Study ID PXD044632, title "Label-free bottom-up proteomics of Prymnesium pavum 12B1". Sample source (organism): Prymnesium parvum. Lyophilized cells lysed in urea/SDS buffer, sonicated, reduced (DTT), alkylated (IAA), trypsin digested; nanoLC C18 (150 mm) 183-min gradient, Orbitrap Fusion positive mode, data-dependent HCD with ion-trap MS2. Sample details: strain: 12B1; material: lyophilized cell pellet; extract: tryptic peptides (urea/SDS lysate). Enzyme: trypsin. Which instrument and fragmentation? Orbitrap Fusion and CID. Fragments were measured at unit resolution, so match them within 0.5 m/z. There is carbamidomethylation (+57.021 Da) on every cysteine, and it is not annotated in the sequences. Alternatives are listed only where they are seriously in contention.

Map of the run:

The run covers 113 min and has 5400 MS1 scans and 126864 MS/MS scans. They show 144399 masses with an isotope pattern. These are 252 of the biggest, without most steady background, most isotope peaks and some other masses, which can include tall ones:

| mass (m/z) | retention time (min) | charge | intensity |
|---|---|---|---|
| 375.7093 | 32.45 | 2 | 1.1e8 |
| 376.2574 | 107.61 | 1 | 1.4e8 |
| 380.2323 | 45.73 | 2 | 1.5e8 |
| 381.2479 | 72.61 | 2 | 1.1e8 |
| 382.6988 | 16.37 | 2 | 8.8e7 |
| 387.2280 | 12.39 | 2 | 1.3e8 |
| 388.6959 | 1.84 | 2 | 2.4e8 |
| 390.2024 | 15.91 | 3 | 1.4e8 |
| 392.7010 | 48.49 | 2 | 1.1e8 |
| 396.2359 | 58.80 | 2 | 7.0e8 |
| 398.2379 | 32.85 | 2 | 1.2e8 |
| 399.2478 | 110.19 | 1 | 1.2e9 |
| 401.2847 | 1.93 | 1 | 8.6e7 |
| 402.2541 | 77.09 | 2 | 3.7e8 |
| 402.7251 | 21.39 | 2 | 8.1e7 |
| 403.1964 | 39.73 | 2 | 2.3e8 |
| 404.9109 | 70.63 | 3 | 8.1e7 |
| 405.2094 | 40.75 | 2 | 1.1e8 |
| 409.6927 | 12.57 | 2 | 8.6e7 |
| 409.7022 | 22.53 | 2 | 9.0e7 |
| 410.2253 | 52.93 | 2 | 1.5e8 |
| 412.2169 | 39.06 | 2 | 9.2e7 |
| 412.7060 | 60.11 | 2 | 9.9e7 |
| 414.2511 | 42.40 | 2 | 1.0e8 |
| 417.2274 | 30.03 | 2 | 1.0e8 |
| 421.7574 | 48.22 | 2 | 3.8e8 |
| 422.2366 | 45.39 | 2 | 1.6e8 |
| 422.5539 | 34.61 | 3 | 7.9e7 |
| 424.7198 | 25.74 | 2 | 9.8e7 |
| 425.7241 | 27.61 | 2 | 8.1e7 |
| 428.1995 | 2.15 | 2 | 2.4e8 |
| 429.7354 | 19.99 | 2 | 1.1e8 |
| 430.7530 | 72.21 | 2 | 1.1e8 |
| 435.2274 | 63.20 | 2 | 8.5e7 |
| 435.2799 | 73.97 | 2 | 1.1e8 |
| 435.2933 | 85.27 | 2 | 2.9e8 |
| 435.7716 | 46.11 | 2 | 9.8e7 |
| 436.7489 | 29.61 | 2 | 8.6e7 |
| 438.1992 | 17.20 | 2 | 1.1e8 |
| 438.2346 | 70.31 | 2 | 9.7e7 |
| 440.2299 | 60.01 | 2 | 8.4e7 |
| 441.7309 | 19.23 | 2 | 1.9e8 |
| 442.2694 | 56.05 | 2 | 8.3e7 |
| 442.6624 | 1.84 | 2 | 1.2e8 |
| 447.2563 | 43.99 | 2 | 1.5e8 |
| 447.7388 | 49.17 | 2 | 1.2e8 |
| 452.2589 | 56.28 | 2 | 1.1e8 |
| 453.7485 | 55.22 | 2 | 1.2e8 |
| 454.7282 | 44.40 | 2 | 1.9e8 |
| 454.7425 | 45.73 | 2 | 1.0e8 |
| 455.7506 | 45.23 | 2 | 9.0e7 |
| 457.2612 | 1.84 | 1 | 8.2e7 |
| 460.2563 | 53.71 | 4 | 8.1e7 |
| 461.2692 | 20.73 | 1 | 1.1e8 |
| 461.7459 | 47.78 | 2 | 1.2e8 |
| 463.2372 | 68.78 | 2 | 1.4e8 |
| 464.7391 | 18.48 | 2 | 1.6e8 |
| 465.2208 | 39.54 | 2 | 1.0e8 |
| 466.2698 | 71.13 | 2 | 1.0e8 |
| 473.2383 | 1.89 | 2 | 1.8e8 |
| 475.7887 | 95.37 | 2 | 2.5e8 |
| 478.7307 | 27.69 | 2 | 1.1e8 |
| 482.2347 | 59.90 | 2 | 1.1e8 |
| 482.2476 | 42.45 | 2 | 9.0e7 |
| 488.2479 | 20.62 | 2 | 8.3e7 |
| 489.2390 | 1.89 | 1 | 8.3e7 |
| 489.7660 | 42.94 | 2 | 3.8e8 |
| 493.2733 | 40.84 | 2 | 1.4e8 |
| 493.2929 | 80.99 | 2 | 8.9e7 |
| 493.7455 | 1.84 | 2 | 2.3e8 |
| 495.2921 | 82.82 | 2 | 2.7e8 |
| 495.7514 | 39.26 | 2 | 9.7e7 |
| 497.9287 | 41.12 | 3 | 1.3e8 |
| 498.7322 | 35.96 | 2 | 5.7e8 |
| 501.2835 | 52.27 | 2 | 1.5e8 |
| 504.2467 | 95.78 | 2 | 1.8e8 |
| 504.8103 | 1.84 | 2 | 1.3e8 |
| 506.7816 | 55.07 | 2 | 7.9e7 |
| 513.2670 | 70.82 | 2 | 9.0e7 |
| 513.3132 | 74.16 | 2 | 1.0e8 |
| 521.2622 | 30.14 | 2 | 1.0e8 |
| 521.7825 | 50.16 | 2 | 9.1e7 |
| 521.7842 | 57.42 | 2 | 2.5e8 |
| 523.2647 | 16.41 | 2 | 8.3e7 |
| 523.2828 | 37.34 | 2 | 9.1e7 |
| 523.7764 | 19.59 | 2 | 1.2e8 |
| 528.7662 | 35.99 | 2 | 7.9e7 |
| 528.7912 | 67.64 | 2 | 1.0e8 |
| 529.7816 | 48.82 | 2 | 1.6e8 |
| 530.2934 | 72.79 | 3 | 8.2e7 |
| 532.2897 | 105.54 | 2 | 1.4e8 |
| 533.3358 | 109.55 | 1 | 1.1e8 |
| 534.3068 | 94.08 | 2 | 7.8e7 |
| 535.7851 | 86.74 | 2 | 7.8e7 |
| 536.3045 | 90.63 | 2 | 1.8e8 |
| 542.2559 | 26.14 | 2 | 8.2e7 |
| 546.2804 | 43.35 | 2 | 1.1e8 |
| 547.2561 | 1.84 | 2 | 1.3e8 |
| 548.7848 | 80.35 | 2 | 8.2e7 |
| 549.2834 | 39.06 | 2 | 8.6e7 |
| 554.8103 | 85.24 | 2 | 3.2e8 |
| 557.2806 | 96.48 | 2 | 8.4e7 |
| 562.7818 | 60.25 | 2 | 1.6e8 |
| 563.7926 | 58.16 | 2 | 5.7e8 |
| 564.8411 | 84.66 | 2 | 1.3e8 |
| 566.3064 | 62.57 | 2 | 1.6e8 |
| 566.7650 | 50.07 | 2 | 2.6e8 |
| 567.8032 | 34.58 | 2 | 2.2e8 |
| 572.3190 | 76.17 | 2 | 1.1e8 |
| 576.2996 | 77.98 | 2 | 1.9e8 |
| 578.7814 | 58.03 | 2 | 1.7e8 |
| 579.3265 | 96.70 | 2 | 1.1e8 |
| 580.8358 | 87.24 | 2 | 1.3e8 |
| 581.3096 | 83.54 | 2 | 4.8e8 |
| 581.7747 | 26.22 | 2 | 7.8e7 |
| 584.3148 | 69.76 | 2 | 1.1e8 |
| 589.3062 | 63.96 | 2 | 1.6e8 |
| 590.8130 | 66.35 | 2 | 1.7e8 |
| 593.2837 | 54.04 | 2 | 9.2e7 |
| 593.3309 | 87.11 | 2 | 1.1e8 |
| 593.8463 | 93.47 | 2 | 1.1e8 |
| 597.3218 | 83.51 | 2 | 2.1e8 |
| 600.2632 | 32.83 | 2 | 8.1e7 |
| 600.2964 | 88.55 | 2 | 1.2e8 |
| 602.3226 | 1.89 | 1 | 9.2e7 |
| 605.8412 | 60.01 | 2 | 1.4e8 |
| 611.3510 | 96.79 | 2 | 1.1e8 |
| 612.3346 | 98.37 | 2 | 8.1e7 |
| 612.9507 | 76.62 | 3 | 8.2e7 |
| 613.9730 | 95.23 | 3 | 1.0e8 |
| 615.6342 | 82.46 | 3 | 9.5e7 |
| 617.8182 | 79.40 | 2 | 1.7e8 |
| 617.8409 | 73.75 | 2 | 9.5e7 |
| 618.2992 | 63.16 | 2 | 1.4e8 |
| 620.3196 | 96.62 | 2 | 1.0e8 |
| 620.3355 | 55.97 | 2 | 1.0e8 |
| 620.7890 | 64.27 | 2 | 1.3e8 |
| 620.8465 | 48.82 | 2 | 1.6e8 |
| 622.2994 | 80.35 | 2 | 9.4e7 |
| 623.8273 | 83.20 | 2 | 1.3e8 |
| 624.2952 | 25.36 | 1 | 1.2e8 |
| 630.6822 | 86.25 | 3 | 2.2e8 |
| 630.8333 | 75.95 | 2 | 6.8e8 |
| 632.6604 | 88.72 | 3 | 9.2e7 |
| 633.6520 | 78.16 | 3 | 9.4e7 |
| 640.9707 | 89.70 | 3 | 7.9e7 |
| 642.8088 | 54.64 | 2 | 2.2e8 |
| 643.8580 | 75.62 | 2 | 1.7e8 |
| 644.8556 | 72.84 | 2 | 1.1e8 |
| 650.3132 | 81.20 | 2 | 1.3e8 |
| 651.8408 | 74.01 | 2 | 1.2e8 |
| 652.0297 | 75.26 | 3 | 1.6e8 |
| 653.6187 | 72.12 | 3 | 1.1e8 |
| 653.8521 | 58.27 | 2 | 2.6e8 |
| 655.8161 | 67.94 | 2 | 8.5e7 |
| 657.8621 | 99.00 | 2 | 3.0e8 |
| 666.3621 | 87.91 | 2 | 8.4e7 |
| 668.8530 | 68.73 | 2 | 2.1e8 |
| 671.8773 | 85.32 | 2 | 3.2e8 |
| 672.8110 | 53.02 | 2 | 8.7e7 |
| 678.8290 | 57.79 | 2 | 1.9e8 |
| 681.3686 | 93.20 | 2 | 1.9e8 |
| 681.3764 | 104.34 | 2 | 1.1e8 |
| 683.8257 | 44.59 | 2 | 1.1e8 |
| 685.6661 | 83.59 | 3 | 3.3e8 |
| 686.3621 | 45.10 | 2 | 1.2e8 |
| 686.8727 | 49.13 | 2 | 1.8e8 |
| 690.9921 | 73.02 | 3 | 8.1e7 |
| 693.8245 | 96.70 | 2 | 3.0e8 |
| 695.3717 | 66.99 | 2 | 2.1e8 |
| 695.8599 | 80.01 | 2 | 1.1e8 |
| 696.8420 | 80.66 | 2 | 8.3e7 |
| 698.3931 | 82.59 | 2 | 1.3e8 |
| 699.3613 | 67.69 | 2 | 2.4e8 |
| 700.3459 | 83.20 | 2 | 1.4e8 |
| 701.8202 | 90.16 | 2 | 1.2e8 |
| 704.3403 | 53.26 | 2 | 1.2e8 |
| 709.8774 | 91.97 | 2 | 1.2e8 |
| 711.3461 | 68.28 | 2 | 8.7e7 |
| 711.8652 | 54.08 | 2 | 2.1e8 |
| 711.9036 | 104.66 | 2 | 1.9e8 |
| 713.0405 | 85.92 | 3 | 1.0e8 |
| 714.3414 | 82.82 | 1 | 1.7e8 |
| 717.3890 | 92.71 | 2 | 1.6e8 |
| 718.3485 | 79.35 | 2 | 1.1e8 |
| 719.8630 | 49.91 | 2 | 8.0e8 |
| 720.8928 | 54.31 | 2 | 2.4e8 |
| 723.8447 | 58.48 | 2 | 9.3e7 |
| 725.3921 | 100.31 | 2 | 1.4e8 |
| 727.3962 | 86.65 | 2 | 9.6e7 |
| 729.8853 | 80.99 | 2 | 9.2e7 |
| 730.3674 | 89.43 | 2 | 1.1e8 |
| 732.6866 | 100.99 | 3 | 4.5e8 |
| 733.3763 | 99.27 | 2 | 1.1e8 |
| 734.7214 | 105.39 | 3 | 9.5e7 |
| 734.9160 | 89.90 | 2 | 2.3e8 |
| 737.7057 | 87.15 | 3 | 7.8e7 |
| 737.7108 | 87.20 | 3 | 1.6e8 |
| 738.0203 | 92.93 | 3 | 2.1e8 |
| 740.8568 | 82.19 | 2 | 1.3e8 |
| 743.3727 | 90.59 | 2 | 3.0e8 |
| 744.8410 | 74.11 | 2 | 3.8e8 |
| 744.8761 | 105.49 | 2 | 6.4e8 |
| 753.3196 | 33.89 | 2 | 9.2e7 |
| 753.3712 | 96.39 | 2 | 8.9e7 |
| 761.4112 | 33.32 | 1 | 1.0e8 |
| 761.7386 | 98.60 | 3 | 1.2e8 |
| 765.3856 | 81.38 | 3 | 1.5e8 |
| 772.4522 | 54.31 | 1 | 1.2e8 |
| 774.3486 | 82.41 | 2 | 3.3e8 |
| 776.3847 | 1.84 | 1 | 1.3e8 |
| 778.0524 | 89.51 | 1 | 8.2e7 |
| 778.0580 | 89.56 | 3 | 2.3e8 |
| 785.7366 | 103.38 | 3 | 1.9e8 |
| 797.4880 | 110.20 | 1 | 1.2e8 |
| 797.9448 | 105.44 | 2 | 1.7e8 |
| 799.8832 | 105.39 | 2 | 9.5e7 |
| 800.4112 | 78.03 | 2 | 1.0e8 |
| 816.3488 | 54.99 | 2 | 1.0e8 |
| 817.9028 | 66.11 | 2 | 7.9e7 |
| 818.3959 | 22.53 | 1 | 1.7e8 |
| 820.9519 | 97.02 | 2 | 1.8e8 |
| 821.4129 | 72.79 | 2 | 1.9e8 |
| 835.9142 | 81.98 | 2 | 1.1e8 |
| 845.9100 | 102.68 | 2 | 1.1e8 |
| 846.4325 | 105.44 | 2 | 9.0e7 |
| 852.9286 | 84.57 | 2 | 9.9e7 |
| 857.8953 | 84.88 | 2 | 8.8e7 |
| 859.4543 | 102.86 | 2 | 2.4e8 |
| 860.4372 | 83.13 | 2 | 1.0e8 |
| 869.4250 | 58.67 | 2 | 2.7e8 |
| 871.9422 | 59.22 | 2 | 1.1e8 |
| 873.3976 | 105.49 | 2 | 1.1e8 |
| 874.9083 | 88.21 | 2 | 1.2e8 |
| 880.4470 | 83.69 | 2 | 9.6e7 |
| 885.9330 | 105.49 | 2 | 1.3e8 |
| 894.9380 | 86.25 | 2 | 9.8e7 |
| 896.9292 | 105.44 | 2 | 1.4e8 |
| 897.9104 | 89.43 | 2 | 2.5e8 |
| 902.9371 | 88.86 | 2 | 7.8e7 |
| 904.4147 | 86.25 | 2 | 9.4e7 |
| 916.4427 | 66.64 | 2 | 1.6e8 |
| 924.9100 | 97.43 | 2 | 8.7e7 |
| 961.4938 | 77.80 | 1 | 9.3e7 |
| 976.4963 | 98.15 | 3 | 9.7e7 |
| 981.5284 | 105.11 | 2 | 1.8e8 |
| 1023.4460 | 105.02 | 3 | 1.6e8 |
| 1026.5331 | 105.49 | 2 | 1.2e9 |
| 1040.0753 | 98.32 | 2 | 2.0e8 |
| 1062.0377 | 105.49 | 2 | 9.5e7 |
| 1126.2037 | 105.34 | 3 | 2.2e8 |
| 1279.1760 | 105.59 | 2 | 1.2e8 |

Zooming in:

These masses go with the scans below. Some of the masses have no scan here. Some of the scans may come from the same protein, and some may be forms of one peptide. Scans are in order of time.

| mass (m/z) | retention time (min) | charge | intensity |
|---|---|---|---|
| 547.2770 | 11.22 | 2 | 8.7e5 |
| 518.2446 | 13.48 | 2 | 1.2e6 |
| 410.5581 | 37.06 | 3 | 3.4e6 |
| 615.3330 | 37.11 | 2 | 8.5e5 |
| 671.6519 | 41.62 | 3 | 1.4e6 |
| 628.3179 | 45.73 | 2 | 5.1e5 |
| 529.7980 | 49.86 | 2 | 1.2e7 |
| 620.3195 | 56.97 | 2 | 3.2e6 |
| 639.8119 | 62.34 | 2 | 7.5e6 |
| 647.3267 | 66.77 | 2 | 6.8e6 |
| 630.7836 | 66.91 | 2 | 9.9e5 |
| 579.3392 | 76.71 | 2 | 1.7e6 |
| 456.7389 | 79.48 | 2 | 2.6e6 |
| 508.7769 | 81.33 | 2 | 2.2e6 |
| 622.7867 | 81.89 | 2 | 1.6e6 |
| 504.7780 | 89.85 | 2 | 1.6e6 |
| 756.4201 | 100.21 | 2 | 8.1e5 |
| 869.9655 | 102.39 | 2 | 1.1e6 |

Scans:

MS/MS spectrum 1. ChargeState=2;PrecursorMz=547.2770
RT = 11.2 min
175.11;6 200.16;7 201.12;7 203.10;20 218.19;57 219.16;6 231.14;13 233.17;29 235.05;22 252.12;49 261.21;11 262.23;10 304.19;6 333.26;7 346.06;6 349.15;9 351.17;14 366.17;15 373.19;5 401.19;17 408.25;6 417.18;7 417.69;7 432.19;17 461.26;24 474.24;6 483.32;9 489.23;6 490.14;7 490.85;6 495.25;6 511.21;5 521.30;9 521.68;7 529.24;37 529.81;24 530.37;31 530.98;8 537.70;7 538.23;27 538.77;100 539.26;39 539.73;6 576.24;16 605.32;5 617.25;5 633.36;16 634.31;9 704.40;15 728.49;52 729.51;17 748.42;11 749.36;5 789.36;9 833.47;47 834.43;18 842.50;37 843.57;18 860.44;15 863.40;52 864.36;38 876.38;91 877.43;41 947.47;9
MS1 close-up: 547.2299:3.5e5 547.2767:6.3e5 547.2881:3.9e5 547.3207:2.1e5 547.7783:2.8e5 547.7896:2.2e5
Sequence: FIEKDQDAK, probability 0.99
From: 4-hydroxy-3-methylbut-2-enyl diphosphate reductase (AB1Y20_023060, A0AB34JCY7)
Peaks accounted for:
m/z 200.16: y2-H2O
m/z 201.12: y2-NH3
m/z 218.19: y2
m/z 231.14: y4²⁺
m/z 233.17: a2
m/z 261.21: b2
m/z 333.26: y3
m/z 408.25: y7-H2O²⁺
m/z 417.18: y7²⁺
m/z 461.26: y4
m/z 538.77: parent-H2O²⁺
m/z 539.26: parent-NH3²⁺
m/z 576.24: y5
m/z 605.32: a5
m/z 633.36: b5
m/z 704.40: y6
m/z 833.47: y7
m/z 834.43: y7 iso1
m/z 876.38: b7
m/z 877.43: b7 iso1
m/z 947.47: b8

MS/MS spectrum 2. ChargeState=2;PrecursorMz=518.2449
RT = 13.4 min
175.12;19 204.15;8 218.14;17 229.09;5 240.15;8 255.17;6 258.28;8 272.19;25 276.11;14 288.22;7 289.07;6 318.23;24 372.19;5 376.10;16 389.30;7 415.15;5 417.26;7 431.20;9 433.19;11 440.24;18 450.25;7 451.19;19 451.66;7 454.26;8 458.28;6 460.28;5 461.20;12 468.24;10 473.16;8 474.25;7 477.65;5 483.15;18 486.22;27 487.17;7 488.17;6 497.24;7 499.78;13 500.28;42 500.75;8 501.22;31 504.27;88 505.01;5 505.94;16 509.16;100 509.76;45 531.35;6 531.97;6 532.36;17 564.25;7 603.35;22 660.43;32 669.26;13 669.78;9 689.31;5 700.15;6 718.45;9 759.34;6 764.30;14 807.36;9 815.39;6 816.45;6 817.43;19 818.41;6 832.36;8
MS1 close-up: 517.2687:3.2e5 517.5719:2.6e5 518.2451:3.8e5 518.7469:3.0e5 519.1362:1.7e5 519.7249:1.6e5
Sequence: GGNM[+15.9949]GVSVNGK, probability 0.99
From: Chalcone isomerase domain-containing protein (AB1Y20_022350, A0AB34JJA0)
Peaks accounted for:
m/z 204.15: y2
m/z 229.09: b3
m/z 318.23: y3
m/z 376.10: b4
m/z 415.15: b5-H2O
m/z 417.26: y4
m/z 433.19: b5
m/z 461.20: y9²⁺
m/z 504.27: y5
m/z 509.16: parent-H2O²⁺
m/z 532.36: b6
m/z 603.35: y6
m/z 660.43: y7
m/z 718.45: b8
m/z 807.36: y8
m/z 815.39: b9-NH3
m/z 832.36: b9

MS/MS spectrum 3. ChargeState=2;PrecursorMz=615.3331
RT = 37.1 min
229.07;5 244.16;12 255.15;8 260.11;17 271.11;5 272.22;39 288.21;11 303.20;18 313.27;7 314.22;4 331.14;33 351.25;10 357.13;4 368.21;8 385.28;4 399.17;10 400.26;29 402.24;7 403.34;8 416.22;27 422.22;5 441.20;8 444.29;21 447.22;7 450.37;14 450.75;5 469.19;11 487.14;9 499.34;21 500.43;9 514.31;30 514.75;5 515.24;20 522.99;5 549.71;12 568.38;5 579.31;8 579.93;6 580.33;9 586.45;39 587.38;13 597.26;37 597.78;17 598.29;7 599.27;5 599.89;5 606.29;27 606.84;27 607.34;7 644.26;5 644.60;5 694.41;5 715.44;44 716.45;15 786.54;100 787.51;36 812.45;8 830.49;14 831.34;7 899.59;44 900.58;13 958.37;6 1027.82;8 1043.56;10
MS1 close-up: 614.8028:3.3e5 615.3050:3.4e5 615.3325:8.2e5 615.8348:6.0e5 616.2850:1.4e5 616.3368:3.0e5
Sequence: MAGAIAESVKPR, probability 0.99
From: Chalcone isomerase domain-containing protein (AB1Y20_022350, A0AB34JJA0)
Peaks accounted for:
m/z 255.15: y2-NH3
m/z 260.11: b3
m/z 272.22: y2
m/z 303.20: a4
m/z 313.27: b4-H2O
m/z 331.14: b4
m/z 400.26: y3
m/z 416.22: a5
m/z 444.29: b5
m/z 450.37: y8²⁺
m/z 499.34: y4
m/z 500.43: y4 iso1
m/z 514.31: y10²⁺
m/z 568.38: y5-H2O
m/z 586.45: y5
m/z 587.38: y5 iso1
m/z 606.29: parent-H2O²⁺
m/z 644.26: b7
m/z 715.44: y6
m/z 716.45: y6 iso1
m/z 786.54: y7
m/z 787.51: y7 iso1
m/z 812.45: b9-H2O
m/z 830.49: b9
m/z 831.34: b9 iso1
m/z 899.59: y8
m/z 900.58: y8 iso1

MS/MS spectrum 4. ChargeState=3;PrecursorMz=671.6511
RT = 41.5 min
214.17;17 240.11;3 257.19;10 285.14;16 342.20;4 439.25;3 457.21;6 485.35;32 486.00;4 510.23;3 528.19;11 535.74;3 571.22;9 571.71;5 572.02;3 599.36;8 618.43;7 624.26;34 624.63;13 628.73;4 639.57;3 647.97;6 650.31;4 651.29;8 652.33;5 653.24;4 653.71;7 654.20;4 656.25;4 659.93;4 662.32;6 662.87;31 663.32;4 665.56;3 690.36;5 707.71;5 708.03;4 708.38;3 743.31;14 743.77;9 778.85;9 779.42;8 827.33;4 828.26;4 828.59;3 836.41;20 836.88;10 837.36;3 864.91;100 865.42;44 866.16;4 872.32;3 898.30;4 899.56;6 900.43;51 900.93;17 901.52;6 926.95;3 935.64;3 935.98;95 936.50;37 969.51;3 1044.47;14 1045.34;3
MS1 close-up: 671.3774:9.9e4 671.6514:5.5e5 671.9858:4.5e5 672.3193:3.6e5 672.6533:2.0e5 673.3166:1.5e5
Sequence: AAAAGDAAASDATPPDDEIKR, probability 0.99
From: Endoplasmic reticulum transmembrane protein (AB1Y20_020996, A0AB34JIE7)
Peaks accounted for:
m/z 214.17: b3
m/z 257.19: a4
m/z 285.14: b4
m/z 342.20: b5
m/z 439.25: b6-H2O
m/z 457.21: b6
m/z 485.35: y8²⁺
m/z 510.23: b7-H2O
m/z 528.19: b7
m/z 535.74: y9²⁺
m/z 599.36: b8
m/z 624.26: y19³⁺
m/z 628.73: y11²⁺
m/z 708.03: y13²⁺
m/z 743.31: y14²⁺
m/z 778.85: y15²⁺
m/z 836.41: y16²⁺
m/z 864.91: y17²⁺
m/z 900.43: y18²⁺
m/z 935.98: y19²⁺
m/z 969.51: y8
m/z 1044.47: b13
m/z 1045.34: b13 iso1

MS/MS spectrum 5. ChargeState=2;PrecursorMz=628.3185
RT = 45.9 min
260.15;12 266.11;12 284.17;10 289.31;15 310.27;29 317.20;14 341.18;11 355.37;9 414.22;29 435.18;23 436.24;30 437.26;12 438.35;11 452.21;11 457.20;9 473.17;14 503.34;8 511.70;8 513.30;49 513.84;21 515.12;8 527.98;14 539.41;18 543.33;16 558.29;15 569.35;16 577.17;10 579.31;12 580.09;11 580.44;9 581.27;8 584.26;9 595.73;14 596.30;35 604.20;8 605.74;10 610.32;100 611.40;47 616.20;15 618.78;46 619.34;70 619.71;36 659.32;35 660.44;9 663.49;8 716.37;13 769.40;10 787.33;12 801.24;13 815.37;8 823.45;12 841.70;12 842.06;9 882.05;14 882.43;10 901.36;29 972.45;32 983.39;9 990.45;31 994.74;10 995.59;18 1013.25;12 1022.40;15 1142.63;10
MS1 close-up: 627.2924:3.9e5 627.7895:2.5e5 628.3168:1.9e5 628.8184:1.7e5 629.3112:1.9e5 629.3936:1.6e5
Sequence: IGIANQTTM[+15.9949]YK, probability 0.99
From: 4-hydroxy-3-methylbut-2-enyl diphosphate reductase (AB1Y20_023060, A0AB34JCY7)
Peaks accounted for:
m/z 266.11: b3-H2O
m/z 284.17: b3
m/z 310.27: y2
m/z 355.37: b4
m/z 457.20: y3
m/z 543.33: y9²⁺
m/z 558.29: y4
m/z 579.31: b6-H2O
m/z 619.34: parent-H2O²⁺
m/z 659.32: y5
m/z 660.44: y5 iso1
m/z 769.40: y6-H2O
m/z 787.33: y6
m/z 901.36: y7
m/z 972.45: y8
m/z 1142.63: y10

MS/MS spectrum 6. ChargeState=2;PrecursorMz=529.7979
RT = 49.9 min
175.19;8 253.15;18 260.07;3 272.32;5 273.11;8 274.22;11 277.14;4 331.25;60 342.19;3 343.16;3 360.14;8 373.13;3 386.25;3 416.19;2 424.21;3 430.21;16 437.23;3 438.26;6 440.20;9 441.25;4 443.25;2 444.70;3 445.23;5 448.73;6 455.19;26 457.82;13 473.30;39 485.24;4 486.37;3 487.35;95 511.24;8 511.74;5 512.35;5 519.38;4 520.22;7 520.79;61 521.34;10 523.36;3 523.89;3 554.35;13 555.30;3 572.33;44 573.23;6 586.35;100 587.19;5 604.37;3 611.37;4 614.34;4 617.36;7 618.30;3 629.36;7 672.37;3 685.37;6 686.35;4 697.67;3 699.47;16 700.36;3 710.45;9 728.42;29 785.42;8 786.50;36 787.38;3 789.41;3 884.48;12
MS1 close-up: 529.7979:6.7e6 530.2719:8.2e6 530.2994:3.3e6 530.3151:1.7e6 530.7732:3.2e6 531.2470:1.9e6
Sequence: SGQSLVGVGVR, probability 0.99
From: Chalcone isomerase domain-containing protein (AB1Y20_022350, A0AB34JJA0)
Peaks accounted for:
m/z 175.19: y1
m/z 273.11: b3
m/z 274.22: y2
m/z 331.25: y3
m/z 342.19: b4-H2O
m/z 343.16: b4-NH3
m/z 360.14: b4
m/z 430.21: y4
m/z 445.23: a5
m/z 455.19: b5-H2O
m/z 457.82: y9²⁺
m/z 473.30: b5
m/z 487.35: y5
m/z 520.79: parent-H2O²⁺
m/z 554.35: b6-H2O
m/z 572.33: b6
m/z 573.23: b6 iso1
m/z 586.35: y6
m/z 587.19: y6 iso1
m/z 611.37: b7-H2O
m/z 629.36: b7
m/z 699.47: y7
m/z 700.36: y7 iso1
m/z 710.45: b8-H2O
m/z 728.42: b8
m/z 785.42: b9
m/z 786.50: y8
m/z 787.38: y8 iso1
m/z 884.48: b10

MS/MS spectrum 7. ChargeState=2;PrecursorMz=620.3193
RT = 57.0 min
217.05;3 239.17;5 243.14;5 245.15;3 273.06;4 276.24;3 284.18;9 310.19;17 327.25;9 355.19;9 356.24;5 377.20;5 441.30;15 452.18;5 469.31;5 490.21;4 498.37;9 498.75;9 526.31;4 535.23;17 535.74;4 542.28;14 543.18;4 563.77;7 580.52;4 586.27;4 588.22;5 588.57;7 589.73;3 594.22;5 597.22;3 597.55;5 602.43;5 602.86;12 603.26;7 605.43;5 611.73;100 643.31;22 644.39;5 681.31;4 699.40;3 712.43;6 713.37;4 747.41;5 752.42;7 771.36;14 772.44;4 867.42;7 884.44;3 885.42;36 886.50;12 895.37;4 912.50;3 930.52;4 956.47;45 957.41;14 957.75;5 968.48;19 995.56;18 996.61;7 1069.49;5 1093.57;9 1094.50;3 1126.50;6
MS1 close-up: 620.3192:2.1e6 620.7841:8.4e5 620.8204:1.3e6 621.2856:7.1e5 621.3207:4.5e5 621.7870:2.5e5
Compared with scan 5, this peptide measures about 16.00 Da lighter. Shared peaks include scan 5's b3, b4 and y2. Moved by the same mass: that scan's y3 to 441.30, y4 to 542.28, y5 to 643.31, y6 to 771.36, y7 to 885.42.
Sequence: IGIANQTTMYK, probability 0.99
From: 4-hydroxy-3-methylbut-2-enyl diphosphate reductase (AB1Y20_023060, A0AB34JCY7)
Peaks accounted for:
m/z 284.18: b3
m/z 310.19: y2
m/z 327.25: a4
m/z 355.19: b4
m/z 441.30: y3
m/z 452.18: b5-NH3
m/z 469.31: b5
m/z 535.23: y9²⁺
m/z 542.28: y4
m/z 543.18: y4 iso1
m/z 563.77: y10²⁺
m/z 597.22: b6
m/z 611.73: parent-H2O²⁺
m/z 643.31: y5
m/z 644.39: y5 iso1
m/z 681.31: b7-NH3
m/z 771.36: y6
m/z 772.44: y6 iso1
m/z 867.42: y7-H2O
m/z 885.42: y7
m/z 886.50: y7 iso1
m/z 912.50: b9-H2O
m/z 930.52: b9
m/z 956.47: y8
m/z 957.41: y8 iso1
m/z 1069.49: y9
m/z 1093.57: b10
m/z 1094.50: b10 iso1
m/z 1126.50: y10

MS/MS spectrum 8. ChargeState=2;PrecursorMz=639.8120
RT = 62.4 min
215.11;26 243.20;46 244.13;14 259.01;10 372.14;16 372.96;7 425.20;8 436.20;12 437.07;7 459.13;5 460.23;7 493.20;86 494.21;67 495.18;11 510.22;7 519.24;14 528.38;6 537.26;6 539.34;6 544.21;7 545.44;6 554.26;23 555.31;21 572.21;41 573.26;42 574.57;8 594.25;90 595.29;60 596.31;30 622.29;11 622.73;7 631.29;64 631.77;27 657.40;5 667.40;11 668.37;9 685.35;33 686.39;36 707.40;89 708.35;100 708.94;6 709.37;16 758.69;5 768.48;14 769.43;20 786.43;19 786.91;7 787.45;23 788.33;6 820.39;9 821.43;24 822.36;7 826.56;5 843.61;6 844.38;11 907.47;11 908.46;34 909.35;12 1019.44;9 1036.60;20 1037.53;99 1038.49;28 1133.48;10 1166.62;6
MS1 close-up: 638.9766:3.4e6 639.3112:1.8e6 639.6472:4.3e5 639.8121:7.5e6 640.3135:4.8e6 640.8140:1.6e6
Sequence: LEESLLTGCEK, probability 0.99
From: Chalcone isomerase domain-containing protein (AB1Y20_022350, A0AB34JJA0)
Peaks accounted for:
m/z 215.11: a2
m/z 243.20: b2
m/z 372.14: b3
m/z 436.20: y3
m/z 459.13: b4
m/z 493.20: y4
m/z 519.24: y9²⁺
m/z 544.21: a5
m/z 554.26: b5-H2O
m/z 572.21: b5
m/z 594.25: y5
m/z 631.29: parent-H2O²⁺
m/z 657.40: a6
m/z 667.40: b6-H2O
m/z 685.35: b6
m/z 707.40: y6
m/z 768.48: b7-H2O
m/z 786.43: b7
m/z 820.39: y7
m/z 843.61: b8
m/z 907.47: y8
m/z 1019.44: y9-NH3
m/z 1036.60: y9

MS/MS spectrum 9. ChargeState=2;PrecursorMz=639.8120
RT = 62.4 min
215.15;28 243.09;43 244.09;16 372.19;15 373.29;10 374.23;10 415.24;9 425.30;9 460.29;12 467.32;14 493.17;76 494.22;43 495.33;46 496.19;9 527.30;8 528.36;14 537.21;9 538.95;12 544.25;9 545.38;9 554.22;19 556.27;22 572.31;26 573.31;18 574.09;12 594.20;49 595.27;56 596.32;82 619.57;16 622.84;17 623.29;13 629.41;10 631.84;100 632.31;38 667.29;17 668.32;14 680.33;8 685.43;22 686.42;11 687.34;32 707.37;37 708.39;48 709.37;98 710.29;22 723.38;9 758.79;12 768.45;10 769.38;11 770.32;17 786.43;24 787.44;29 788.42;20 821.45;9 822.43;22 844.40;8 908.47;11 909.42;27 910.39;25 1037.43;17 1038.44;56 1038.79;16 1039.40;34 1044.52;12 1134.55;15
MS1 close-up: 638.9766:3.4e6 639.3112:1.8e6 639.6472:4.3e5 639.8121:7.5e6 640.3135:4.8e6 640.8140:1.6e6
The same precursor as scan 8 and at about the same time. Shared peaks include scan 8's b2, b3, b5, b6, b7, y4, y5 and y6.
Sequence: LEESLLTGCEK, probability 0.99
From: Chalcone isomerase domain-containing protein (AB1Y20_022350, A0AB34JJA0)
Peaks accounted for:
m/z 215.15: a2
m/z 243.09: b2
m/z 372.19: b3
m/z 493.17: y4
m/z 554.22: b5-H2O
m/z 572.31: b5
m/z 594.20: y5
m/z 667.29: b6-H2O
m/z 685.43: b6
m/z 686.42: b6 iso1
m/z 707.37: y6
m/z 768.45: b7-H2O
m/z 786.43: b7

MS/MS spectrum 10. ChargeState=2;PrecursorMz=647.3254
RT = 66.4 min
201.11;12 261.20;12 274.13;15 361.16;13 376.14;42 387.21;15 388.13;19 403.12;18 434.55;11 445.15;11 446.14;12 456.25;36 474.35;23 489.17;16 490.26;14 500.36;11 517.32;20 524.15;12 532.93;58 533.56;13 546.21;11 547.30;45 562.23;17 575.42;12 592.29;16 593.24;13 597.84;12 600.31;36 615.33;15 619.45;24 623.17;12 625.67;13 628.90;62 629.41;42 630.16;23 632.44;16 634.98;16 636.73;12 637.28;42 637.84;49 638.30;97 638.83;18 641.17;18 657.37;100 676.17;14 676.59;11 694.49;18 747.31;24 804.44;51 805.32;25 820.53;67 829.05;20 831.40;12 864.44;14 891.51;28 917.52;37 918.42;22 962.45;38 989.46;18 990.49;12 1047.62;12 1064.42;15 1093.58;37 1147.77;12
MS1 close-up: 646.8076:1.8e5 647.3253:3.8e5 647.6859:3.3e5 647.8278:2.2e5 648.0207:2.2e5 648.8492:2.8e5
Sequence: TVMAAYGPENLK, probability 0.99
From: 4-hydroxy-3-methylbut-2-enyl diphosphate reductase (AB1Y20_023060, A0AB34JCY7)
Peaks accounted for:
m/z 201.11: b2
m/z 403.12: b4
m/z 446.14: a5 or y8²⁺
m/z 456.25: b5-H2O
m/z 474.35: b5
m/z 547.30: y10²⁺
m/z 600.31: y5
m/z 619.45: b6-H2O
m/z 637.28: b6
m/z 638.30: parent-H2O²⁺
m/z 657.37: y6
m/z 694.49: b7
m/z 820.53: y7
m/z 891.51: y8
m/z 962.45: y9
m/z 1093.58: y10
m/z 1147.77: b11

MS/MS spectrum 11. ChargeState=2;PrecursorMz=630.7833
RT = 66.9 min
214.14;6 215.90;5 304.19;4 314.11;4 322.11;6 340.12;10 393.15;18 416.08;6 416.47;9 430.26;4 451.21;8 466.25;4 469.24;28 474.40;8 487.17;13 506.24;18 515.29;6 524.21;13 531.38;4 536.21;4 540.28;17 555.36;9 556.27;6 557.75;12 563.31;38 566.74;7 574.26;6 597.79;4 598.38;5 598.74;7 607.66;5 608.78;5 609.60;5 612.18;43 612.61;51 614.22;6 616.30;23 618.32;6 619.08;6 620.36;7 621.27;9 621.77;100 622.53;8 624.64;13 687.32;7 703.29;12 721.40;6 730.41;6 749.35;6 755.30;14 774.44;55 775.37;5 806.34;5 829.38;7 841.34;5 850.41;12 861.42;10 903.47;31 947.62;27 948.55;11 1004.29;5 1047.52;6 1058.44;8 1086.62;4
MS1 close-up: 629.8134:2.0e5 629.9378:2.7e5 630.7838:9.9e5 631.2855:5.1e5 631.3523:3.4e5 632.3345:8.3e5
Sequence: AGAGTEFSFAM[+15.9949]R, probability 0.98
From: Chalcone isomerase domain-containing protein (AB1Y20_022350, A0AB34JJA0)
Peaks accounted for:
m/z 304.19: y2-H2O
m/z 322.11: y2
m/z 340.12: b5-H2O
m/z 393.15: y3
m/z 469.24: b6-H2O
m/z 487.17: b6
m/z 531.38: y9²⁺
m/z 540.28: y4
m/z 557.75: y10-H2O²⁺
m/z 566.74: y10²⁺
m/z 616.30: b7-H2O
m/z 621.77: parent-H2O²⁺
m/z 703.29: b8-H2O
m/z 721.40: b8
m/z 774.44: y6
m/z 775.37: y6 iso1
m/z 850.41: b9-H2O
m/z 903.47: y7
m/z 1058.44: a11
m/z 1086.62: b11

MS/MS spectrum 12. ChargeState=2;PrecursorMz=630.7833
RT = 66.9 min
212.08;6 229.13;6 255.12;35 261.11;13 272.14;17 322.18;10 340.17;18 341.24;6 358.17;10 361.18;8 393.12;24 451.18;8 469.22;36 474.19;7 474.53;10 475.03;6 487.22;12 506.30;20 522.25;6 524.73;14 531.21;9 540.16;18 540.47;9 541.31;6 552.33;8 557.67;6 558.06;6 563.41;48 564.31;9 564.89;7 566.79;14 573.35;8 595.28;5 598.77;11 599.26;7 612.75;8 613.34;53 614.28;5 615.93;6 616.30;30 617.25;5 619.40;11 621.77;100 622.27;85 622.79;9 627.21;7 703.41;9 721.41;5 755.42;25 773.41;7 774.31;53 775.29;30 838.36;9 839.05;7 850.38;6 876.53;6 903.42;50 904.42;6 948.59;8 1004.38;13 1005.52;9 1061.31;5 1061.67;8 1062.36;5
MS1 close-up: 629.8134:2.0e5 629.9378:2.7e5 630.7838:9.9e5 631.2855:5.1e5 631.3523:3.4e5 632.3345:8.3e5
Same precursor as scan 11 and at about the same time. The peaks in common include that scan's b8, y2, y3, y4, y6, y7, y9²⁺ and y10²⁺.
Sequence: AGAGTEFSFAM[+15.9949]R, probability 0.99
From: Chalcone isomerase domain-containing protein (AB1Y20_022350, A0AB34JJA0)
Peaks accounted for:
m/z 229.13: a4
m/z 322.18: y2
m/z 340.17: b5-H2O
m/z 358.17: b5
m/z 393.12: y3
m/z 469.22: b6-H2O
m/z 487.22: b6
m/z 531.21: y9²⁺
m/z 540.16: y4
m/z 566.79: y10²⁺
m/z 595.28: y11²⁺
m/z 616.30: b7-H2O
m/z 621.77: parent-H2O²⁺
m/z 627.21: y5
m/z 721.41: b8
m/z 774.31: y6
m/z 775.29: y6 iso1
m/z 850.38: b9-H2O
m/z 903.42: y7
m/z 904.42: y7 iso1
m/z 1004.38: y8
m/z 1005.52: y8 iso1
m/z 1061.31: y9

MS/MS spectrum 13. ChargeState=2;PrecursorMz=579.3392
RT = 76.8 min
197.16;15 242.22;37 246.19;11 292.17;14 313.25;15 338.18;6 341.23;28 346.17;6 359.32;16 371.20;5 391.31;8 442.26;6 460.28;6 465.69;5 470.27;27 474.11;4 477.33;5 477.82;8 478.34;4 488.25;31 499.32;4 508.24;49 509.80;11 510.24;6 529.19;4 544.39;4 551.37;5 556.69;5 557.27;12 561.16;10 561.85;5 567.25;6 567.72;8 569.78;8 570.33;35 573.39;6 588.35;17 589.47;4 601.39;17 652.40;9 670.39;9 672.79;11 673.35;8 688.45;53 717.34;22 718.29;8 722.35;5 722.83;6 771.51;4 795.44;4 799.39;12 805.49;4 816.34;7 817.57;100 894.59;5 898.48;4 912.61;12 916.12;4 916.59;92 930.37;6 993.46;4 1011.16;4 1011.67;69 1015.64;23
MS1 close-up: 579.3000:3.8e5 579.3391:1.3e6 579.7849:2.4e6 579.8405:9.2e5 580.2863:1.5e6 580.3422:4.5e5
Sequence: AAVVESIELVK, probability 0.99
From: NADH-quinone oxidoreductase subunit D domain-containing protein (AB1Y20_019179, A0AB34JTI2)
Peaks accounted for:
m/z 242.22: b3
m/z 246.19: y2
m/z 292.17: y5-H2O²⁺
m/z 313.25: a4
m/z 341.23: b4
m/z 359.32: y3
m/z 442.26: a5
m/z 470.27: b5
m/z 488.25: y4
m/z 508.24: y9²⁺
m/z 557.27: b6
m/z 570.33: parent-H2O²⁺
m/z 601.39: y5
m/z 652.40: b7-H2O
m/z 670.39: b7
m/z 688.45: y6
m/z 771.51: a8
m/z 799.39: b8
m/z 817.57: y7
m/z 894.59: b9-H2O
m/z 898.48: y8-H2O
m/z 912.61: b9
m/z 916.59: y8
m/z 1011.67: b10
m/z 1015.64: y9

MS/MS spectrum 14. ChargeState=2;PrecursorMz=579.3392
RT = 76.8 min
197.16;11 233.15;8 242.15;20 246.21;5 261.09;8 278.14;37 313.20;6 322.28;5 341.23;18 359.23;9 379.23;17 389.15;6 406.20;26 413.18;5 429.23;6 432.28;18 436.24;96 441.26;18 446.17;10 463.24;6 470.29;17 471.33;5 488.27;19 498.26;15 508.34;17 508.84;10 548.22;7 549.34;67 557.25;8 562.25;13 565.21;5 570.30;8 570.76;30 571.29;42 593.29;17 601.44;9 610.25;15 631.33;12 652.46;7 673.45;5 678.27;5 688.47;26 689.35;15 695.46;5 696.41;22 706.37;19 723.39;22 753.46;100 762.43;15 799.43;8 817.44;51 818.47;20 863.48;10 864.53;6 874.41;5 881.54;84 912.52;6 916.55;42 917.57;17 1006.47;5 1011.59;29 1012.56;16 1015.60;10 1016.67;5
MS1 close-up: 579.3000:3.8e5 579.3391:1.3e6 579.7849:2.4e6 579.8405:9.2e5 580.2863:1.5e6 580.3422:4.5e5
The same precursor as scan 13 and at about the same time. Shared peaks include that scan's y3, y4, y5, y6, y7, y8, y9 and y9²⁺.
Sequence: AAVVESIELVK, probability 0.99
From: NADH-quinone oxidoreductase subunit D domain-containing protein (AB1Y20_019179, A0AB34JTI2)
Peaks accounted for:
m/z 242.15: b3
m/z 246.21: y2
m/z 313.20: a4
m/z 341.23: b4
m/z 359.23: y3
m/z 470.29: b5
m/z 488.27: y4
m/z 508.34: y9²⁺
m/z 557.25: b6
m/z 570.76: parent-H2O²⁺
m/z 571.29: parent-NH3²⁺
m/z 601.44: y5
m/z 652.46: b7-H2O
m/z 688.47: y6
m/z 689.35: y6 iso1
m/z 817.44: y7
m/z 818.47: y7 iso1
m/z 912.52: b9
m/z 916.55: y8
m/z 917.57: y8 iso1
m/z 1011.59: b10
m/z 1012.56: b10 iso1
m/z 1015.60: y9
m/z 1016.67: y9 iso1

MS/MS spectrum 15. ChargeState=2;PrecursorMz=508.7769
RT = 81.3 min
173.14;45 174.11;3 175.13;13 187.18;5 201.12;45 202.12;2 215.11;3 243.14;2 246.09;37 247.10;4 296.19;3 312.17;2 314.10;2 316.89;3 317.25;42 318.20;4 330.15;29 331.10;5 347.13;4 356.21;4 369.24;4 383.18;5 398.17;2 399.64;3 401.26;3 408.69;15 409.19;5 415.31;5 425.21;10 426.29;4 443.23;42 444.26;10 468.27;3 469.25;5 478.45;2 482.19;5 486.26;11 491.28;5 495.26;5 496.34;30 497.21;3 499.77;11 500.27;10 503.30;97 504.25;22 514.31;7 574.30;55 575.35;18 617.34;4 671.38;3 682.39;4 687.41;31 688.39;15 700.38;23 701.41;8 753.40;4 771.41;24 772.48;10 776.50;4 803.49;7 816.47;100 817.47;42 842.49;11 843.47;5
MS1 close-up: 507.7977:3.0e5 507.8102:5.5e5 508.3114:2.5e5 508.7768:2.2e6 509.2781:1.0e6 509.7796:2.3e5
Sequence: SIELAWAAR, probability 0.99
From: 4-hydroxy-3-methylbut-2-enyl diphosphate reductase (AB1Y20_023060, A0AB34JCY7)
Peaks accounted for:
m/z 173.14: a2
m/z 175.13: y1
m/z 201.12: b2
m/z 246.09: y2
m/z 312.17: b3-H2O
m/z 317.25: y3
m/z 330.15: b3
m/z 408.69: y7²⁺
m/z 415.31: a4
m/z 425.21: b4-H2O
m/z 426.29: b4-H2O iso1
m/z 443.23: b4
m/z 444.26: b4 iso1
m/z 486.26: y4-NH3 or a5
m/z 496.34: b5-H2O
m/z 497.21: b5-H2O iso1
m/z 499.77: parent-H2O²⁺
m/z 503.30: y4
m/z 504.25: y4 iso1
m/z 514.31: b5
m/z 574.30: y5
m/z 575.35: y5 iso1
m/z 682.39: b6-H2O
m/z 687.41: y6
m/z 688.39: y6 iso1
m/z 700.38: b6
m/z 701.41: b6 iso1
m/z 753.40: b7-H2O
m/z 771.41: b7
m/z 772.48: b7 iso1
m/z 816.47: y7
m/z 817.47: y7 iso1
m/z 842.49: b8
m/z 843.47: b8 iso1

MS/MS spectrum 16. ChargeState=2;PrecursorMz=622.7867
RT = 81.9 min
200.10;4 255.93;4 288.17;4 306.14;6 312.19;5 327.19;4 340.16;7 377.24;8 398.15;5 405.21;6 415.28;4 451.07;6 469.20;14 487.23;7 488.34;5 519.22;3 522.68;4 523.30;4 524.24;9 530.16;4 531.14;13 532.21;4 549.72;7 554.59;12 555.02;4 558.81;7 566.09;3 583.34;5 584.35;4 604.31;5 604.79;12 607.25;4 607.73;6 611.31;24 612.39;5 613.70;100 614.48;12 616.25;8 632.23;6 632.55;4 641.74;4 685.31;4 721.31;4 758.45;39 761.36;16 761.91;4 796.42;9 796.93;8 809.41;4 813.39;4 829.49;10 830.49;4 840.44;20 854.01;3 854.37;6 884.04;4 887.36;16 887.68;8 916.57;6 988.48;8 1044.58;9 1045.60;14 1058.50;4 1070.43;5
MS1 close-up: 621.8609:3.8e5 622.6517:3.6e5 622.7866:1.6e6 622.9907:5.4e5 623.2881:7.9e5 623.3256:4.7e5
Relative to scan 11, the neutral mass is about 15.99 Da lighter. The peaks in common include scan 11's b6 and b8. Shifted by that mass: that scan's b11 to 1070.43, y2 to 306.14, y3 to 377.24, y4 to 524.24, y6 to 758.45.
Sequence: AGAGTEFSFAMR, probability 0.99
From: Chalcone isomerase domain-containing protein (AB1Y20_022350, A0AB34JJA0)
Peaks accounted for:
m/z 200.10: b3
m/z 288.17: y2-H2O
m/z 306.14: y2
m/z 340.16: b5-H2O
m/z 377.24: y3
m/z 469.20: b6-H2O
m/z 487.23: b6
m/z 523.30: y9²⁺
m/z 524.24: y4
m/z 558.81: y10²⁺
m/z 611.31: y5
m/z 612.39: y5 iso1
m/z 613.70: parent-H2O²⁺
m/z 616.25: b7-H2O
m/z 721.31: b8
m/z 758.45: y6
m/z 840.44: a9
m/z 887.36: y7
m/z 988.48: y8
m/z 1045.60: y9
m/z 1070.43: b11

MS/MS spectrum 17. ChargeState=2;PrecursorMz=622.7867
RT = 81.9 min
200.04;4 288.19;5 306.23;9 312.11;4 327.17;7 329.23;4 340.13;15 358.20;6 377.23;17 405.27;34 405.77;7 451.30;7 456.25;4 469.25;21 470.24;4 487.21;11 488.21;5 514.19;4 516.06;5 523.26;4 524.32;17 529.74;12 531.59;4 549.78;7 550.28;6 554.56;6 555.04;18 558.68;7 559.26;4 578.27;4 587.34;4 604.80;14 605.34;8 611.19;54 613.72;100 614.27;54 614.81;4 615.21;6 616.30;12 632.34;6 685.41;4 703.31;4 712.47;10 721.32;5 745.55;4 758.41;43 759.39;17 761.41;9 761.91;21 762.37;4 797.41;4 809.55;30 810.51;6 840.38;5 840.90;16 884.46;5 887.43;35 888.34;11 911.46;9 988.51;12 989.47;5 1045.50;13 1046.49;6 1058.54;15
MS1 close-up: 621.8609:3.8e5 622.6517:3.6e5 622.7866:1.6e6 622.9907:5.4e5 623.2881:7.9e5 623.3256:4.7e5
The same precursor as scan 16 and at about the same time. The peaks in common include that scan's y3, y4, y5, y6, y7, y8, y9 and y9²⁺.
Sequence: AGAGTEFSFAMR, probability 0.99
From: Chalcone isomerase domain-containing protein (AB1Y20_022350, A0AB34JJA0)
Peaks accounted for:
m/z 200.04: b3
m/z 288.19: y2-H2O
m/z 306.23: y2
m/z 340.13: b5-H2O
m/z 358.20: b5
m/z 377.23: y3
m/z 469.25: b6-H2O
m/z 470.24: b6-H2O iso1
m/z 487.21: b6
m/z 488.21: b6 iso1
m/z 523.26: y9²⁺
m/z 524.32: y4
m/z 587.34: y11²⁺
m/z 611.19: y5
m/z 613.72: parent-H2O²⁺
m/z 616.30: b7-H2O
m/z 703.31: b8-H2O
m/z 721.32: b8
m/z 758.41: y6
m/z 759.39: y6 iso1
m/z 840.38: a9
m/z 887.43: y7
m/z 888.34: y7 iso1
m/z 911.46: a10
m/z 988.51: y8
m/z 989.47: y8 iso1
m/z 1045.50: y9
m/z 1046.49: y9 iso1

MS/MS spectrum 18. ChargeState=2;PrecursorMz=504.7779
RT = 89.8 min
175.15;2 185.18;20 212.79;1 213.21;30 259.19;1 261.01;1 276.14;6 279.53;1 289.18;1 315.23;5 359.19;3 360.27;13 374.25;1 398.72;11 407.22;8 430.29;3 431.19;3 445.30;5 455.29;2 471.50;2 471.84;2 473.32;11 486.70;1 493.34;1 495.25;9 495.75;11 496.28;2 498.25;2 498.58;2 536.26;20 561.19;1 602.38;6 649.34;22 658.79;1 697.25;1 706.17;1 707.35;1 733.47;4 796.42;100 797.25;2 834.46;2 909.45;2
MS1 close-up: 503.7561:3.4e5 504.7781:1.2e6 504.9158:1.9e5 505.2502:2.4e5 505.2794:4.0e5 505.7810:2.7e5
Sequence: VLFLEMTR, probability 0.99
From: NADH-quinone oxidoreductase subunit D domain-containing protein (AB1Y20_019179, A0AB34JTI2)
Peaks accounted for:
m/z 175.15: y1
m/z 185.18: a2
m/z 213.21: b2
m/z 276.14: y2
m/z 360.27: b3
m/z 398.72: y6²⁺
m/z 407.22: y3
m/z 445.30: a4
m/z 473.32: b4
m/z 495.75: parent-H2O²⁺
m/z 536.26: y4
m/z 602.38: b5
m/z 649.34: y5
m/z 733.47: b6
m/z 796.42: y6
m/z 797.25: y6 iso1
m/z 834.46: b7

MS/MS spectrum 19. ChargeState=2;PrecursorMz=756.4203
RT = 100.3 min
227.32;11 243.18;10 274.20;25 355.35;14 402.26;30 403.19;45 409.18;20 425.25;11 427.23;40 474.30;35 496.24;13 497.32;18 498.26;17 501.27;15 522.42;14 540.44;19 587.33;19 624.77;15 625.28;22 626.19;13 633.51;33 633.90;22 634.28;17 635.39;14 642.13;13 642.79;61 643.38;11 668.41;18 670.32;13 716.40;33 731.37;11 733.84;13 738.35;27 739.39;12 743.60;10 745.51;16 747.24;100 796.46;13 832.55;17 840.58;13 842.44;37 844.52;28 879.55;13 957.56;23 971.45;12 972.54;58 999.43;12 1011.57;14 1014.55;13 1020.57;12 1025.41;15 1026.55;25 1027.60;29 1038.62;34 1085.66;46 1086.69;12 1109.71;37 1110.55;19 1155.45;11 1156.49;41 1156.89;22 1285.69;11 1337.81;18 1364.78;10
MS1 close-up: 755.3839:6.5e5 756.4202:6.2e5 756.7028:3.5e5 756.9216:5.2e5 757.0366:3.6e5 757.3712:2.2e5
Sequence: ELIALQQELAEVR, probability 0.99
From: Uncharacterized protein (AB1Y20_021738, A0AB34JKK1)
Peaks accounted for:
m/z 243.18: b2
m/z 274.20: y2
m/z 403.19: y3
m/z 409.18: b4-H2O
m/z 427.23: b4
m/z 474.30: y4
m/z 522.42: b5-H2O
m/z 540.44: b5
m/z 587.33: y5
m/z 668.41: b6
m/z 716.40: y6
m/z 747.24: parent-H2O²⁺
m/z 796.46: b7
m/z 844.52: y7
m/z 972.54: y8
m/z 1020.57: b9-H2O
m/z 1038.62: b9
m/z 1085.66: y9
m/z 1086.69: y9 iso1
m/z 1109.71: b10
m/z 1110.55: b10 iso1
m/z 1156.49: y10
m/z 1337.81: b12
m/z 1364.78: y12-H2O

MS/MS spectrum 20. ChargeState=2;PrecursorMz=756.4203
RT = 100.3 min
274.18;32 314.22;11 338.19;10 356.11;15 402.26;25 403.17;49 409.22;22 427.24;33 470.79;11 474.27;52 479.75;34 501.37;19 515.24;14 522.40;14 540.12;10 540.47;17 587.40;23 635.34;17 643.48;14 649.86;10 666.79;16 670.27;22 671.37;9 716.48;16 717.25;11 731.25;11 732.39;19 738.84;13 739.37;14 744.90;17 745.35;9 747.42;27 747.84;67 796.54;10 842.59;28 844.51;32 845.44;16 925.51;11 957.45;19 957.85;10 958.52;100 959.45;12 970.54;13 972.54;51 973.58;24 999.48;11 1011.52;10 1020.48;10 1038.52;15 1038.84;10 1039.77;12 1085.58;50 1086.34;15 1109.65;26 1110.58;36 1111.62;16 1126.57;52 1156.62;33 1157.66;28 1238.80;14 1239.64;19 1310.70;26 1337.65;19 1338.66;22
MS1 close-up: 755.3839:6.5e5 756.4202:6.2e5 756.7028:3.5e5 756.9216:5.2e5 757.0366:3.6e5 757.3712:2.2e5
The same precursor as scan 19 and at about the same time. The peaks in common include that scan's y3, y4, y5, y6, y7, y8, y9 and y10.
Sequence: ELIALQQELAEVR, probability 0.99
From: Uncharacterized protein (AB1Y20_021738, A0AB34JKK1)
Peaks accounted for:
m/z 274.18: y2
m/z 338.19: b3-H2O
m/z 356.11: b3
m/z 403.17: y3
m/z 409.22: b4-H2O
m/z 427.24: b4
m/z 474.27: y4
m/z 522.40: b5-H2O
m/z 540.47: b5
m/z 587.40: y5
m/z 635.34: y11²⁺
m/z 716.48: y6
m/z 747.84: parent-H2O²⁺
m/z 796.54: b7
m/z 844.51: y7
m/z 845.44: y7 iso1
m/z 925.51: b8
m/z 972.54: y8
m/z 973.58: y8 iso1
m/z 1020.48: b9-H2O
m/z 1038.52: b9
m/z 1085.58: y9
m/z 1109.65: b10
m/z 1156.62: y10
m/z 1157.66: y10 iso1
m/z 1238.80: b11
m/z 1337.65: b12

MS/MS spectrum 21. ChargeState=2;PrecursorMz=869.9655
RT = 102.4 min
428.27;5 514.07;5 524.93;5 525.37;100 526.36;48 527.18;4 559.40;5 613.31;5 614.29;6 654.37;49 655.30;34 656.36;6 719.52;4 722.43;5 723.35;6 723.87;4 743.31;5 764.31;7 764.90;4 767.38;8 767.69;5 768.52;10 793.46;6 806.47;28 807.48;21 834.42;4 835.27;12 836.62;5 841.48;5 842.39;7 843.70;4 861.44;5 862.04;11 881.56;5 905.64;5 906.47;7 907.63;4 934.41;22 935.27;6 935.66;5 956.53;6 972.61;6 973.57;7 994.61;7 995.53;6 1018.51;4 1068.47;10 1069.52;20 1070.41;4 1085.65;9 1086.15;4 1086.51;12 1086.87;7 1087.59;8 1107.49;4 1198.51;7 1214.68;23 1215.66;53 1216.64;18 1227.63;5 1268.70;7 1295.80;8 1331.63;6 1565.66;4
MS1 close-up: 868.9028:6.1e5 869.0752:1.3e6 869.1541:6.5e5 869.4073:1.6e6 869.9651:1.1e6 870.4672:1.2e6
Sequence: IMVQCLNLLEPGPVR, probability 0.90
From: NADH-quinone oxidoreductase subunit D domain-containing protein (AB1Y20_019179, A0AB34JTI2)
Peaks accounted for:
m/z 428.27: y4
m/z 525.37: y5
m/z 614.29: b5-H2O
m/z 654.37: y6
m/z 841.48: b7-H2O
m/z 842.39: b7-NH3
m/z 972.61: b8
m/z 994.61: y9
m/z 1068.47: b9-NH3
m/z 1085.65: b9
m/z 1214.68: b10

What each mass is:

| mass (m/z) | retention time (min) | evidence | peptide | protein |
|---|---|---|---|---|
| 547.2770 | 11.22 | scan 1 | FIEKDQDAK | 4-hydroxy-3-methylbut-2-enyl diphosphate reductase (A0AB34JCY7) |
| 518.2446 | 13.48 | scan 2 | GGNM[+15.9949]GVSVNGK | Chalcone isomerase domain-containing protein (A0AB34JJA0) |
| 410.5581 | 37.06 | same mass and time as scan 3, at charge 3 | MAGAIAESVKPR | Chalcone isomerase domain-containing protein (A0AB34JJA0) |
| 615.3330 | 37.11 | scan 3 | MAGAIAESVKPR | Chalcone isomerase domain-containing protein (A0AB34JJA0) |
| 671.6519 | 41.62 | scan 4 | AAAAGDAAASDATPPDDEIKR | Endoplasmic reticulum transmembrane protein (A0AB34JIE7) |
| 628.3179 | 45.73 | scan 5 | IGIANQTTM[+15.9949]YK | 4-hydroxy-3-methylbut-2-enyl diphosphate reductase (A0AB34JCY7) |
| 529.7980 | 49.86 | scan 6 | SGQSLVGVGVR | Chalcone isomerase domain-containing protein (A0AB34JJA0) |
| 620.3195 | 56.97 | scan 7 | IGIANQTTMYK | 4-hydroxy-3-methylbut-2-enyl diphosphate reductase (A0AB34JCY7) |
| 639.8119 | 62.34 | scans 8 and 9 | LEESLLTGCEK | Chalcone isomerase domain-containing protein (A0AB34JJA0) |
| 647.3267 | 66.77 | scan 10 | TVMAAYGPENLK | 4-hydroxy-3-methylbut-2-enyl diphosphate reductase (A0AB34JCY7) |
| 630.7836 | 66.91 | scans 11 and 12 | AGAGTEFSFAM[+15.9949]R | Chalcone isomerase domain-containing protein (A0AB34JJA0) |
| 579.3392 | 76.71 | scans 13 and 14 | AAVVESIELVK | NADH-quinone oxidoreductase subunit D domain-containing protein (A0AB34JTI2) |
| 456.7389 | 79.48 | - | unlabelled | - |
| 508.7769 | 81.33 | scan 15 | SIELAWAAR | 4-hydroxy-3-methylbut-2-enyl diphosphate reductase (A0AB34JCY7) |
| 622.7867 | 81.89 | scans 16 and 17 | AGAGTEFSFAMR | Chalcone isomerase domain-containing protein (A0AB34JJA0) |
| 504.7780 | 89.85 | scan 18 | VLFLEMTR | NADH-quinone oxidoreductase subunit D domain-containing protein (A0AB34JTI2) |
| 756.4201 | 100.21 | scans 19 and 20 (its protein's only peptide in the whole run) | ELIALQQELAEVR | Uncharacterized protein (A0AB34JKK1) (rests on one peptide) |
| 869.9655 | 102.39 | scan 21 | IMVQCLNLLEPGPVR | NADH-quinone oxidoreductase subunit D domain-containing protein (A0AB34JTI2) |

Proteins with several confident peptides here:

- Scans 1, 5, 7, 10 and 15: 4 peptides of 4-hydroxy-3-methylbut-2-enyl diphosphate reductase (AB1Y20_023060, A0AB34JCY7). These scans cover residues 130-138, 169-177, 309-319 and 332-343 of its 476 residues.
- Scans 2, 3, 6, 8, 9, 11, 12, 16 and 17: 5 peptides of Chalcone isomerase domain-containing protein (AB1Y20_022350, A0AB34JJA0). These scans cover residues 30-40, 104-115, 126-136 and 143-165 of its 205 residues.
- Scans 13, 14, 18 and 21: 3 peptides of NADH-quinone oxidoreductase subunit D domain-containing protein (AB1Y20_019179, A0AB34JTI2). These scans cover residues 35-45, 160-167 and 331-345 of its 451 residues.